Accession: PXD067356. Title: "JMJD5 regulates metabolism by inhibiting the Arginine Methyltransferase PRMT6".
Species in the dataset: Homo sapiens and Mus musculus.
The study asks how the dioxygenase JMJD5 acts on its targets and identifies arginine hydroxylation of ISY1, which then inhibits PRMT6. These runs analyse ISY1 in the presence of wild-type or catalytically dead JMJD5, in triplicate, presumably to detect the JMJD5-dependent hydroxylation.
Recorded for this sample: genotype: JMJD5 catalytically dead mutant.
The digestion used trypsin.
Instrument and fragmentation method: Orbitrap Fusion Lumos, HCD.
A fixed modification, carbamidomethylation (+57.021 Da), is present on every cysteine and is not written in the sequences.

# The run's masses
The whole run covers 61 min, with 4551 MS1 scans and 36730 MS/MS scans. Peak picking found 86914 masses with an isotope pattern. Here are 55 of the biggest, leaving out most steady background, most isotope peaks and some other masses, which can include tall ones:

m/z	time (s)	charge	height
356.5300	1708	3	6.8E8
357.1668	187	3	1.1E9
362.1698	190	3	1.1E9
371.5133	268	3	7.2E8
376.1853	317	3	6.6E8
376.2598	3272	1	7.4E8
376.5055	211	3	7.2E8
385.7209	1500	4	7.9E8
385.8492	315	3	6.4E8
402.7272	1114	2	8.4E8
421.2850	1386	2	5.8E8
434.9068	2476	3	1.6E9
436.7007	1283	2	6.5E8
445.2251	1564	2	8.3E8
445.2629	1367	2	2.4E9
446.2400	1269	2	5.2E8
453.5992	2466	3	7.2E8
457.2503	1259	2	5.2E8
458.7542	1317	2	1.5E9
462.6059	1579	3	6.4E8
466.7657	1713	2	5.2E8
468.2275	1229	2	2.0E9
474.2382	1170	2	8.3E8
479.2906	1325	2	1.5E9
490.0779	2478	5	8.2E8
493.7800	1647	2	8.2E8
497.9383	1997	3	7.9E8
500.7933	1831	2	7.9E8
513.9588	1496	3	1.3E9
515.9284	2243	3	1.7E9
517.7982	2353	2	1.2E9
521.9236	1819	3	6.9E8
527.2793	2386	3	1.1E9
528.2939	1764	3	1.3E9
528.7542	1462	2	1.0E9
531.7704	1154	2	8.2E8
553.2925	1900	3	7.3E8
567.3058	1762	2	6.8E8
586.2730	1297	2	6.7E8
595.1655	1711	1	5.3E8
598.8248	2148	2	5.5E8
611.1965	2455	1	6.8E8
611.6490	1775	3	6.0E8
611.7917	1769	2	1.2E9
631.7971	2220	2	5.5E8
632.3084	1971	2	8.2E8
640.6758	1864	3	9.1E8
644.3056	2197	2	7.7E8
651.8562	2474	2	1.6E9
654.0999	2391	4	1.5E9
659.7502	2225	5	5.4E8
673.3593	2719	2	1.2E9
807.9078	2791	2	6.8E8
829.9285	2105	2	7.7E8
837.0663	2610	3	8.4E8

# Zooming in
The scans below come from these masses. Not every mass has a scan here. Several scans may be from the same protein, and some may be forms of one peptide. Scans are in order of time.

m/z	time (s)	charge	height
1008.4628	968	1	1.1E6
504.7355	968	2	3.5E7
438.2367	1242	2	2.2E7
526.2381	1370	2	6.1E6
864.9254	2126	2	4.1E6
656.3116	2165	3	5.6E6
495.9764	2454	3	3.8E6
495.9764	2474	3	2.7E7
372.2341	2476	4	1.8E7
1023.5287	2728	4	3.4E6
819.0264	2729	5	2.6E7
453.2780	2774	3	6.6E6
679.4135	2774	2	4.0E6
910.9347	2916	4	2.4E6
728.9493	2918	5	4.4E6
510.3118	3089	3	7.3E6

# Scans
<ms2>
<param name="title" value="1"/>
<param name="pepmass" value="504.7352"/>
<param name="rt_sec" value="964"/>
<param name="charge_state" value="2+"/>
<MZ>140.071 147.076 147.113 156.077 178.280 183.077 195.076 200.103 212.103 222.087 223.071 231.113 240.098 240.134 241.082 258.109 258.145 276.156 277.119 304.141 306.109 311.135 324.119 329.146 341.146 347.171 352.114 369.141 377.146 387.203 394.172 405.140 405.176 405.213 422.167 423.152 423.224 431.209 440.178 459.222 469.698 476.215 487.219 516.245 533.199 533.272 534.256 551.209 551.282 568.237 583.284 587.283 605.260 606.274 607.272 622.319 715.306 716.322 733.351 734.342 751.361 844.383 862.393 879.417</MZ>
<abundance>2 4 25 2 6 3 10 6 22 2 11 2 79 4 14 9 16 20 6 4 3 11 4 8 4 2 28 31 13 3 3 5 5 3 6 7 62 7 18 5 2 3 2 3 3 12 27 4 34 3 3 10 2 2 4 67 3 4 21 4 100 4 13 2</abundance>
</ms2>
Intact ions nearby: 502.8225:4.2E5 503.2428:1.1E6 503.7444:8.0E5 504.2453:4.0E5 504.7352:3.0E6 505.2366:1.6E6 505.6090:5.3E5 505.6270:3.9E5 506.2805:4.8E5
Peak labels:
147.113,y1 +K
276.156,y2 +E
423.224,y3 +F
551.282,y4 +Q
622.319,y5 +A
751.361,y6 +E
879.417,y7 +Q
258.109,b2 +EQ
258.145,y2-H2O
405.213,y3-H2O
533.272,y4-H2O
534.256,y4-NH3
733.351,y6-H2O
734.342,y6-NH3
862.393,y7-NH3
431.209,y7-H2O++
240.098,b2-H2O
241.082,b2-NH3
369.141,b3-H2O
440.178,b4-H2O
568.237,b5-H2O
715.306,b6-H2O
200.103,int(AQ)
277.119,int(FE)
311.135,int(QEA-H2O)
329.146,int(QEA)
347.171,int(AQF)
405.176,int(QFE)
476.215,int(EAQF)
Hits:
1. EQEAQFEK 99%
Protein: Catenin delta-1 (CTNND1, O60716)

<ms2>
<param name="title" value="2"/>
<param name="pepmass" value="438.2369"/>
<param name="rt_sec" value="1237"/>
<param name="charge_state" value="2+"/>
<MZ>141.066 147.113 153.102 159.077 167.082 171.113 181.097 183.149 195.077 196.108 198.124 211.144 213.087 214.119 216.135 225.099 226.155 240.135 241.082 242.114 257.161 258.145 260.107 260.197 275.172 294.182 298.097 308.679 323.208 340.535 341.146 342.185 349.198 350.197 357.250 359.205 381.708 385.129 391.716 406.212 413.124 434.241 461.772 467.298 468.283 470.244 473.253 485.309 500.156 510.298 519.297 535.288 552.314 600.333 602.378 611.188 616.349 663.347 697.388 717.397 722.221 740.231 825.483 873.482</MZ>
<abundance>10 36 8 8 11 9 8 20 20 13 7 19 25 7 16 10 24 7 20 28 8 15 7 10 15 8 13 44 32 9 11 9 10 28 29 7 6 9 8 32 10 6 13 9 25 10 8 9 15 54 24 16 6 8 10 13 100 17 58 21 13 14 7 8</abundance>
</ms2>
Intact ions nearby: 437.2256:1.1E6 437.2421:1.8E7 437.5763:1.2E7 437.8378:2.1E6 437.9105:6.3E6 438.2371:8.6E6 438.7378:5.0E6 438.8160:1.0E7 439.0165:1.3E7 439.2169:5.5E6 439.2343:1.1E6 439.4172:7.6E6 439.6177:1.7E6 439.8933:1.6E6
Peak labels:
147.113,y1 +K
275.172,y2 +Q
406.212,y3 +M
519.297,y4 +L
616.349,y5 +P
308.679,y5++
717.397,y6 +T
359.205,y6++
159.077,b2 +GT
257.161,y2-H2O
258.145,y2-NH3
350.197,y6-H2O++
141.066,b2-H2O
242.114,b3-H2O
342.185,int(PLM)
470.244,int(PLMQ)
Hits:
1. GTTPLMQK 99%
Protein: a variant or close relative of Catenin delta-1 (CTNND1, O60716)

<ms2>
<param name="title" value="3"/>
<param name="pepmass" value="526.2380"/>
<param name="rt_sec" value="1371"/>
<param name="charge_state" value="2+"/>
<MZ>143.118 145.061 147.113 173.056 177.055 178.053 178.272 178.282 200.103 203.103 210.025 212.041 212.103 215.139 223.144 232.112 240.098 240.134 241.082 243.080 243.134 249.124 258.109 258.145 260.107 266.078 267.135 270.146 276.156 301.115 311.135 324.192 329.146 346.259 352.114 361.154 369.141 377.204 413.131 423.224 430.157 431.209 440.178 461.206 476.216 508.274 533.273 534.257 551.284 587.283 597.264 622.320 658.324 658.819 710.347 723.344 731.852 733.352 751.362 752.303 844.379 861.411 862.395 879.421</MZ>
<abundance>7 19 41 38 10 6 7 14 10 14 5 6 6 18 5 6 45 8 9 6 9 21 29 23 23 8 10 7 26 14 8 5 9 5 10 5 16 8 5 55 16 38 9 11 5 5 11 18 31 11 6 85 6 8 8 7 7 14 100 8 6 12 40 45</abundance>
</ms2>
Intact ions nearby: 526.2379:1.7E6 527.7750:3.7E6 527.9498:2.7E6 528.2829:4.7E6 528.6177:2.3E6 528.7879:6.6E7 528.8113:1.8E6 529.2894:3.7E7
Against scan 1, this peptide measures about 43.01 Da heavier. Recurring here: that scan's y1, y2, y3, y4, y5, y6 and y7. Moved by the same mass: scan 1's b2 to 301.115.
Peak labels:
147.113,y1 +K
276.156,y2 +E
423.224,y3 +F
551.284,y4 +Q
622.320,y5 +A
751.362,y6 +E
879.421,y7 +Q
173.056,b1 +(+43.01)-E
301.115,b2 +Q
430.157,b3 +E
258.145,y2-H2O
533.273,y4-H2O
534.257,y4-NH3
733.352,y6-H2O
861.411,y7-H2O
862.395,y7-NH3
431.209,y7-H2O++
413.131,b3-NH3
145.061,a1
200.103,int(AQ)
240.098,int(QE-H2O)
258.109,int(QE)
311.135,int(QEA-H2O)
329.146,int(QEA)
476.216,int(EAQF)
Hits:
1. (+43.01)-EQEAQFEK 90%
Protein: Catenin delta-1 (CTNND1, O60716)

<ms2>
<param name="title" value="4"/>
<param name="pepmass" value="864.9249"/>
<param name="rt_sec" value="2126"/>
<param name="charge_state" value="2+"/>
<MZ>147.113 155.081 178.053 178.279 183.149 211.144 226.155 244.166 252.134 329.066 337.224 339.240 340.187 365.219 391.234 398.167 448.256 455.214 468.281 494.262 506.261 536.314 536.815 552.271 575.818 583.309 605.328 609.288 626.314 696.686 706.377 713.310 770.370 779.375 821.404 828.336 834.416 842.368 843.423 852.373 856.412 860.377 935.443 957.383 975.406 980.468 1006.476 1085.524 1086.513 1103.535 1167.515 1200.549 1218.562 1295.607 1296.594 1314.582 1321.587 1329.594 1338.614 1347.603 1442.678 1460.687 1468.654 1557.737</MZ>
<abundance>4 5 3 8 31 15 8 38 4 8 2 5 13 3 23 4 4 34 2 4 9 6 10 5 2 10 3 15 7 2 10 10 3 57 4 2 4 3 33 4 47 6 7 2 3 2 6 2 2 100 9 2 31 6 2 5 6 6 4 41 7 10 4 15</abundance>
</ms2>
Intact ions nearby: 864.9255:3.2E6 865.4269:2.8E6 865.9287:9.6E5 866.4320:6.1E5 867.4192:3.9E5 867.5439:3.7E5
Peak labels:
147.113,y1 +K
244.166,y2 +P
391.234,y3 +F
506.261,y4 +D
605.328,y5 +V
706.377,y6 +T
821.404,y7 +D
935.443,y8 +N
1006.476,y9 +A
1103.535,y10 +P
552.271,y10++
1218.562,y11 +D
1347.603,y12 +E
1460.687,y13 +I
1557.737,y14 +P
779.375,y14++
626.314,b5
1338.614,b12
226.155,y2-H2O
1085.524,y10-H2O
1086.513,y10-NH3
1200.549,y11-H2O
1329.594,y12-H2O
1442.678,y13-H2O
770.370,y14-H2O++
252.134,b2-NH3
365.219,b3-NH3
494.262,b4-NH3
609.288,b5-NH3
1321.587,b12-NH3
1468.654,b13-NH3
856.412,precursor-NH3++
183.149,int(PI-CO)
211.144,int(PI)
340.187,int(PIE)
398.167,int(DPAN)
455.214,int(PIED)
Hits:
1. (+43.01)-KPIEDPANDTVDFPK 90%
Protein: Catenin delta-1 (CTNND1, O60716)

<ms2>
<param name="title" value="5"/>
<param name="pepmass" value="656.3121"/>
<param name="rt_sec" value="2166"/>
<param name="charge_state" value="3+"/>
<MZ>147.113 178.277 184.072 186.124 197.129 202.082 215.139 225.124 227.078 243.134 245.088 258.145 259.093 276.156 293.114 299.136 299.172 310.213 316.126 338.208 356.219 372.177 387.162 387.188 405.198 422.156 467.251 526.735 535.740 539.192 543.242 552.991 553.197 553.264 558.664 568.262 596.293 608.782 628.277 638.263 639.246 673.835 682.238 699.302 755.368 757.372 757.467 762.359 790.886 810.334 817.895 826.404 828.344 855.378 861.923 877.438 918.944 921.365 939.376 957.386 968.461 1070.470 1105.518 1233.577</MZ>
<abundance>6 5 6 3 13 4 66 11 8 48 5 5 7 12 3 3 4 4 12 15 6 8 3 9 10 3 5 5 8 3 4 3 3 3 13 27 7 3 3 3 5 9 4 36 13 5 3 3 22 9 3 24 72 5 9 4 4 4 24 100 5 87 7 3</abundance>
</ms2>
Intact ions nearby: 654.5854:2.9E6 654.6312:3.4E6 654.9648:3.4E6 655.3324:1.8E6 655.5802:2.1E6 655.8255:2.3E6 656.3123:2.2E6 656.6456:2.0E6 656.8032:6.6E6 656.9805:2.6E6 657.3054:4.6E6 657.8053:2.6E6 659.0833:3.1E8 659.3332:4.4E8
Peak labels:
147.113,y1 +K
855.378,y6
968.461,y7 +L
1105.518,y8 +H
553.264,y8++
1233.577,y9 +Q
673.835,y10++ +L
755.368,y11++ +Y
790.886,y12++ +A
826.404,y13++ +A
861.923,y14++ +A
918.944,y15++ +N
245.088,b2 +(+43.01)-SN
316.126,b3 +A
387.162,b4 +A
608.782,y9-NH3++
817.895,y13-NH3++
227.078,b2-H2O
628.277,b11-NH3++
Hits:
1. (+43.01)-SNAAAYLQHLCYRNDK 85%
Protein: Catenin delta-1 (CTNND1, O60716)

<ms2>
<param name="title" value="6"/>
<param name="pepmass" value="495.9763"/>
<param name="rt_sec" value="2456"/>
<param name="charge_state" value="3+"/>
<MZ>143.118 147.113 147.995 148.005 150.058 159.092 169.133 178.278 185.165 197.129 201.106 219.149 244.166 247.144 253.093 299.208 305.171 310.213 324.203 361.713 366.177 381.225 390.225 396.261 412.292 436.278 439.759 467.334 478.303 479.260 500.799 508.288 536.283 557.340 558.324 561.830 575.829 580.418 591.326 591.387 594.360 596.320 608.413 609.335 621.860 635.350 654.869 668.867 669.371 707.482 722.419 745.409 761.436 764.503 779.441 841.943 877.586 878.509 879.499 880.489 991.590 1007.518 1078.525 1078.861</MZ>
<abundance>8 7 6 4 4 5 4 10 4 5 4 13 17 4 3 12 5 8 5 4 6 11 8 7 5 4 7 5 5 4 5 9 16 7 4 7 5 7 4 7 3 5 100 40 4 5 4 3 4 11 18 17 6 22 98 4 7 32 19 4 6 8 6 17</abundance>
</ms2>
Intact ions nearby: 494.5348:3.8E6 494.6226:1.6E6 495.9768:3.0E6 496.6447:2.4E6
Peak labels:
147.113,y1 +K
244.166,y2 +P
381.225,y3 +H
609.335,y5 +LD
305.171,y5++
722.419,y6 +L
361.713,y6++
779.441,y7 +G
390.225,y7++
878.509,y8 +V
439.759,y8++
991.590,y9 +L
594.360,y11++ +PV
299.208,b3 +KGI
396.261,b4 +P
608.413,b6 +VL
707.482,b7 +V
764.503,b8 +G
877.586,b9 +L
591.326,y5-H2O
761.436,y7-H2O
478.303,b5-NH3
591.387,b6-NH3
580.418,a6
169.133,int(PV-CO)
197.129,int(PV)
253.093,int(DH)
310.213,int(IPV)
366.177,int(LDH)
479.260,int(LLDH)
Hits:
1. KGIPVLVGLLDHPK 99%
Protein: Catenin delta-1 (CTNND1, O60716)

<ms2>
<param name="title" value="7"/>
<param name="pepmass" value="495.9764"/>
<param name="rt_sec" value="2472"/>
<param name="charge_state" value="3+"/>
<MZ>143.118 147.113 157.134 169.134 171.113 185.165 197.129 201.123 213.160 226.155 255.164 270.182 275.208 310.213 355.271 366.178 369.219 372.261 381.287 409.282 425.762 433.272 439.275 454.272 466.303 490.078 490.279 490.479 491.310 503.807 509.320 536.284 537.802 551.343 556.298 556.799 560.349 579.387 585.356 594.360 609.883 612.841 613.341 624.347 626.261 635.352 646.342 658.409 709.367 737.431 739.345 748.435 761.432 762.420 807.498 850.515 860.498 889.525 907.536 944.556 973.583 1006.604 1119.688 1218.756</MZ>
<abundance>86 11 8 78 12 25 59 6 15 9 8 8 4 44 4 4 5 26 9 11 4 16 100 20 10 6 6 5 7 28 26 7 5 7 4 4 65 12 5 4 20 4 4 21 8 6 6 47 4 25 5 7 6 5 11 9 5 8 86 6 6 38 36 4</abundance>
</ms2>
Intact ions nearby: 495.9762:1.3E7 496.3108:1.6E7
Peak labels:
147.113,y1 +K
275.208,y2 +K
372.261,y3 +P
509.320,y4 +H
255.164,y4++
624.347,y5 +D
737.431,y6 +L
369.219,y6++
850.515,y7 +L
425.762,y7++
907.536,y8 +G
454.272,y8++
1006.604,y9 +V
503.807,y9++
1119.688,y10 +L
560.349,y10++
1218.756,y11 +V
609.883,y11++
658.409,y12++ +P
439.275,y12+++
171.113,b2 +GI
579.387,b6
491.310,y4-H2O
889.525,y8-H2O
551.343,y10-H2O++
143.118,a2
169.134,int(PV-CO)
185.165,int(VL-CO)
197.129,int(PV)
213.160,int(VL)
226.155,int(PK)
270.182,int(LVG)
310.213,int(IPV)
366.178,int(LDH)
409.282,int(PVLV)
466.303,int(PVLVG)
Hits:
1. GIPVLVGLLDHPKK 99%
Protein: Catenin delta-1 (CTNND1, O60716)

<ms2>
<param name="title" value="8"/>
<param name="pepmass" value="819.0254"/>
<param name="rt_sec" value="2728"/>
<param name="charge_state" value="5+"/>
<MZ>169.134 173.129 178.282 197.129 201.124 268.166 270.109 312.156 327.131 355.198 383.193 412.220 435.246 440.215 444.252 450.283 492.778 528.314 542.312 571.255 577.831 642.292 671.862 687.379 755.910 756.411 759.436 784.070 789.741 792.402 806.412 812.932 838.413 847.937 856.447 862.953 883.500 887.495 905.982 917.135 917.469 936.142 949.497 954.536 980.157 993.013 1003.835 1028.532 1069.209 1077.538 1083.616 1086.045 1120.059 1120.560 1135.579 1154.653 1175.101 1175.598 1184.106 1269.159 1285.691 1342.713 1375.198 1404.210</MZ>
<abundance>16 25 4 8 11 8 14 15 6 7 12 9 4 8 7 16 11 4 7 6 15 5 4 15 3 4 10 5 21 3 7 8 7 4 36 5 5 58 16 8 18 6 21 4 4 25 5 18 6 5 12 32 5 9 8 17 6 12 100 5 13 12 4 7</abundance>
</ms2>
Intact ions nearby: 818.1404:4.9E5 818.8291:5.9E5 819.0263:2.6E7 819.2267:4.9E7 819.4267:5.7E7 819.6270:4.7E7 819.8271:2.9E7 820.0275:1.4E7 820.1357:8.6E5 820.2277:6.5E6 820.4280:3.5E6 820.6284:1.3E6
Peak labels:
450.283,y3 +FRK
755.910,y12++
812.932,y13++ +N
856.447,y14++ +S
905.982,y15++ +V
949.497,y16++ +S
993.013,y17++ +S
1028.532,y18++ +A
1086.045,y19++ +D
1135.579,y20++ +V
1184.106,y21++ +P
789.741,y21+++
1269.159,y23++ +GL
1375.198,y25++ +PD
917.135,y25+++
936.142,y26+++ +G
201.124,b2 +TV
759.436,b7
887.495,b8 +Q
444.252,b8++
492.778,b9++ +P
1083.616,b10 +V
542.312,b10++
1154.653,b11 +A
577.831,b11++
1285.691,b12 +M
1342.713,b13 +G
671.862,b13++
806.412,b16++ +PDG
862.953,b17++ +L
847.937,y14-NH3++
1077.538,y19-NH3++
1175.101,y21-H2O++
1175.598,y21-NH3++
435.246,b8-H2O++
173.129,a2
169.134,int(PV-CO)
197.129,int(PV)
268.166,int(PVA)
270.109,int(GPD)
312.156,int(PVD)
327.131,int(GPDG)
383.193,int(PDGL)
756.411,y12++ M+1
917.469,y25+++ M+1
Hits:
1. TVTTRTVQPVAMGPDGLPVDASSVSNNYIQTLGRDFRK 99%
Protein: Catenin delta-1 (CTNND1, O60716)

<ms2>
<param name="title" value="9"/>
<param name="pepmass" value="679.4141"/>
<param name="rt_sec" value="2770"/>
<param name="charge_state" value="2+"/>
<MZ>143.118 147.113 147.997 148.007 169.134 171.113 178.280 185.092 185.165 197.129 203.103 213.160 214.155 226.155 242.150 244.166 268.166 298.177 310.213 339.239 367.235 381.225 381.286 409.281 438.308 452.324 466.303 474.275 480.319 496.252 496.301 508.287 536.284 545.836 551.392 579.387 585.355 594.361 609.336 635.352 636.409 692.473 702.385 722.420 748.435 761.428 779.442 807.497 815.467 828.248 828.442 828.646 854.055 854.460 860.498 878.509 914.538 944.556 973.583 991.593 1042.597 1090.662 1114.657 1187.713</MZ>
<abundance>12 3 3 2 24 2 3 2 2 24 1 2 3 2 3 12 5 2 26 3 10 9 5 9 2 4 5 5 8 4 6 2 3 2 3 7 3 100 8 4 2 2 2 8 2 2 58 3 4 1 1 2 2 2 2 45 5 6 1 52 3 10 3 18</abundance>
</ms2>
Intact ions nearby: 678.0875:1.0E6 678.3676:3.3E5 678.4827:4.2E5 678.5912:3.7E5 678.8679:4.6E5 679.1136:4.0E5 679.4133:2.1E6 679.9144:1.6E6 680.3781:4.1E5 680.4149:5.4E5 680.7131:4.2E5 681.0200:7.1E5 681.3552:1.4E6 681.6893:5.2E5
Relative to scan 6, this peptide measures about 128.09 Da lighter. The peaks in common include scan 6's y2, y3, y5, y6, y7, y8, y9 and y11++. Moved by the same mass: scan 6's b3 to 171.113 (b2 here), b4 to 268.166 (b3 here), b6 to 480.319 (b5 here), b7 to 579.387 (b6 here), b8 to 636.409 (b7 here).
Peak labels:
147.113,y1 +K
244.166,y2 +P
381.225,y3 +H
496.252,y4 +D
609.336,y5 +L
722.420,y6 +L
779.442,y7 +G
878.509,y8 +V
991.593,y9 +L
496.301,y9++
1090.662,y10 +V
545.836,y10++
1187.713,y11 +P
594.361,y11++
171.113,b2 +GI
268.166,b3 +P
367.235,b4 +V
480.319,b5 +L
579.387,b6 +V
636.409,b7 +G
1114.657,b11
226.155,y2-H2O
761.428,y7-H2O
860.498,y8-H2O
973.583,y9-H2O
585.355,y11-H2O++
143.118,a2
339.239,a4
452.324,a5
551.392,a6
169.134,int(PV-CO)
185.165,int(VL-CO)
197.129,int(PV)
213.160,int(VL)
310.213,int(IPV)
409.281,int(PVLV)
466.303,int(PVLVG)
Hits:
1. GIPVLVGLLDHPK 99%
Protein: Catenin delta-1 (CTNND1, O60716)

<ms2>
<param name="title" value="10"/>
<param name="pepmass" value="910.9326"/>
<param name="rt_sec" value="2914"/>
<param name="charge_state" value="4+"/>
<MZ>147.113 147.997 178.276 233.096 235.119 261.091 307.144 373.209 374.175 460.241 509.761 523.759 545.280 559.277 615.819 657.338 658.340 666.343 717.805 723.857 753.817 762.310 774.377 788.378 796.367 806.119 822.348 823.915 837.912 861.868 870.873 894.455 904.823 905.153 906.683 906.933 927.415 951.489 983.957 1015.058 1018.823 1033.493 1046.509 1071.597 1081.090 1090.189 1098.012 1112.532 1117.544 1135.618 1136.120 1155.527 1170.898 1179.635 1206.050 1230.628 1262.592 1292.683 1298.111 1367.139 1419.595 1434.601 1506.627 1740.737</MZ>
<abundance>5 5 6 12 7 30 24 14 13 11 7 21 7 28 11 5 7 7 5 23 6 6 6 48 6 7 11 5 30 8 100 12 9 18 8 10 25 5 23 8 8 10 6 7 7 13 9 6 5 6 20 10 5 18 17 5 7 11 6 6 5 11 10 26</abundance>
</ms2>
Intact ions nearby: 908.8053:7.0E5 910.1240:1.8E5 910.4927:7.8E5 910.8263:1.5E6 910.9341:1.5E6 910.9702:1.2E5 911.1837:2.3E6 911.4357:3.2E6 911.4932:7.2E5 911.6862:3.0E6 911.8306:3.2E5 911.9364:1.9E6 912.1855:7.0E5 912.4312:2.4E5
Peak labels:
147.113,y1 +K
307.144,y2 +C
762.310,y6
1419.595,y11
1506.627,y12 +S
753.817,y12++
822.348,y13++ +H
1740.737,y14 +P
870.873,y14++
927.415,y15++ +I
983.957,y16++ +I
1033.493,y17++ +V
1098.012,y18++ +E
1155.527,y19++ +D
1206.050,y20++ +T
1262.592,y21++ +L
1298.111,y22++ +A
261.091,b2 +ME
374.175,b3 +I
796.367,b7
1046.509,b9 +LH
523.759,b9++
1117.544,b10 +A
559.277,b10++
1230.628,b11 +L
615.819,b11++
666.343,b12++ +T
723.857,b13++ +D
788.378,b14++ +E
837.912,b15++ +V
894.455,b16++ +I
861.868,y14-H2O++
657.338,b12-H2O++
233.096,a2
906.683,precursor-NH3++++
235.119,int(PH)
906.933,precursor-NH3++++ M+1
Hits:
1. MEIVDHALHALTDEVIIPHSGWEREPNEDCK 99%
Protein: Catenin delta-1 (CTNND1, O60716)

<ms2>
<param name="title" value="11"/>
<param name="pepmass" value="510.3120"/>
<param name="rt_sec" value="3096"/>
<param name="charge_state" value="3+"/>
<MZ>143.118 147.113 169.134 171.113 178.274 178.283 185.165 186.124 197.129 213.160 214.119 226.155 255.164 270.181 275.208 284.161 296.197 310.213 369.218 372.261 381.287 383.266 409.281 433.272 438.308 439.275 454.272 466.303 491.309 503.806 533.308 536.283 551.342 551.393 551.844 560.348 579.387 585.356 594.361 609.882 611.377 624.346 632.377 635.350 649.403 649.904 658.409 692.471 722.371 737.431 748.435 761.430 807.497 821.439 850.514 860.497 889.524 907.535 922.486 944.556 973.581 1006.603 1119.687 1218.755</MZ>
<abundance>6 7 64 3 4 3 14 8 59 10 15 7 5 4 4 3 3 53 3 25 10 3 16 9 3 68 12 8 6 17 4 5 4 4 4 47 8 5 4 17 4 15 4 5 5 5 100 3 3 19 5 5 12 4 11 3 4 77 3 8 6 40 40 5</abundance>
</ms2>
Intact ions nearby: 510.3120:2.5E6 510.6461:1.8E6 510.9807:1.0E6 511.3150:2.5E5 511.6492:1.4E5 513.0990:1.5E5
Against scan 7, this peptide measures about 43.01 Da heavier. The peaks in common include that scan's y9, y9++, y10, y10++, y11, y11++, y12++ and y12+++. Shifted by that mass: that scan's b2 to 214.119.
Peak labels:
147.113,y1 +K
275.208,y2 +K
372.261,y3 +P
255.164,y4++ +H
624.346,y5 +D
737.431,y6 +L
369.218,y6++
850.514,y7 +L
907.535,y8 +G
454.272,y8++
1006.603,y9 +V
503.806,y9++
1119.687,y10 +L
560.348,y10++
1218.755,y11 +V
609.882,y11++
658.409,y12++ +P
439.275,y12+++
214.119,b2 +(+43.01)-GI
491.309,y4-H2O
889.524,y8-H2O
551.342,y10-H2O++
649.403,y12-H2O++
186.124,a2
143.118,int(GL-CO)
169.134,int(PV-CO)
171.113,int(GL)
185.165,int(VL-CO)
197.129,int(PV)
213.160,int(VL)
226.155,int(PK)
270.181,int(LVG)
310.213,int(IPV)
383.266,int(LVGL)
409.281,int(PVLV)
466.303,int(PVLVG)
579.387,int(PVLVGL)
551.844,y10-H2O++ M+1
649.904,y12-H2O++ M+1
Hits:
1. (+43.01)-GIPVLVGLLDHPKK 70%
Protein: Catenin delta-1 (CTNND1, O60716), if the peptide is right

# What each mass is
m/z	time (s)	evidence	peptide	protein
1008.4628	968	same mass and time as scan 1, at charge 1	EQEAQFEK	CTNND1
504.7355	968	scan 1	EQEAQFEK	CTNND1
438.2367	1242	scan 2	GTTPLMQK	a variant or close relative of CTNND1
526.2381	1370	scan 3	(+43.01)-EQEAQFEK	CTNND1
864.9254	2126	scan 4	(+43.01)-KPIEDPANDTVDFPK	CTNND1
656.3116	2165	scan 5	(+43.01)-SNAAAYLQHLCYRNDK	CTNND1
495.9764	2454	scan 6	KGIPVLVGLLDHPK	CTNND1
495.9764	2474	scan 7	GIPVLVGLLDHPKK	CTNND1
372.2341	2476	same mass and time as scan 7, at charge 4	GIPVLVGLLDHPKK	CTNND1
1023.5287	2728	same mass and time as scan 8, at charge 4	TVTTRTVQPVAMGPDGLPVDASSVSNNYIQTLGRDFRK	CTNND1
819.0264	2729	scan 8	TVTTRTVQPVAMGPDGLPVDASSVSNNYIQTLGRDFRK	CTNND1
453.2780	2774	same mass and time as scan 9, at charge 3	GIPVLVGLLDHPK	CTNND1
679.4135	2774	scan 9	GIPVLVGLLDHPK	CTNND1
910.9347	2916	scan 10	MEIVDHALHALTDEVIIPHSGWEREPNEDCK	CTNND1
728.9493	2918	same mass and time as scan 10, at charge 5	MEIVDHALHALTDEVIIPHSGWEREPNEDCK	CTNND1
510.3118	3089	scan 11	(+43.01)-GIPVLVGLLDHPKK (uncertain)	CTNND1, if the peptide is right

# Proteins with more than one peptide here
- Scans 1, 2, 3, 4, 5, 6, 7, 8, 9 and 10: 9 peptides of Catenin delta-1 (CTNND1, O60716) or of its close relatives. Scan 11 may belong here too.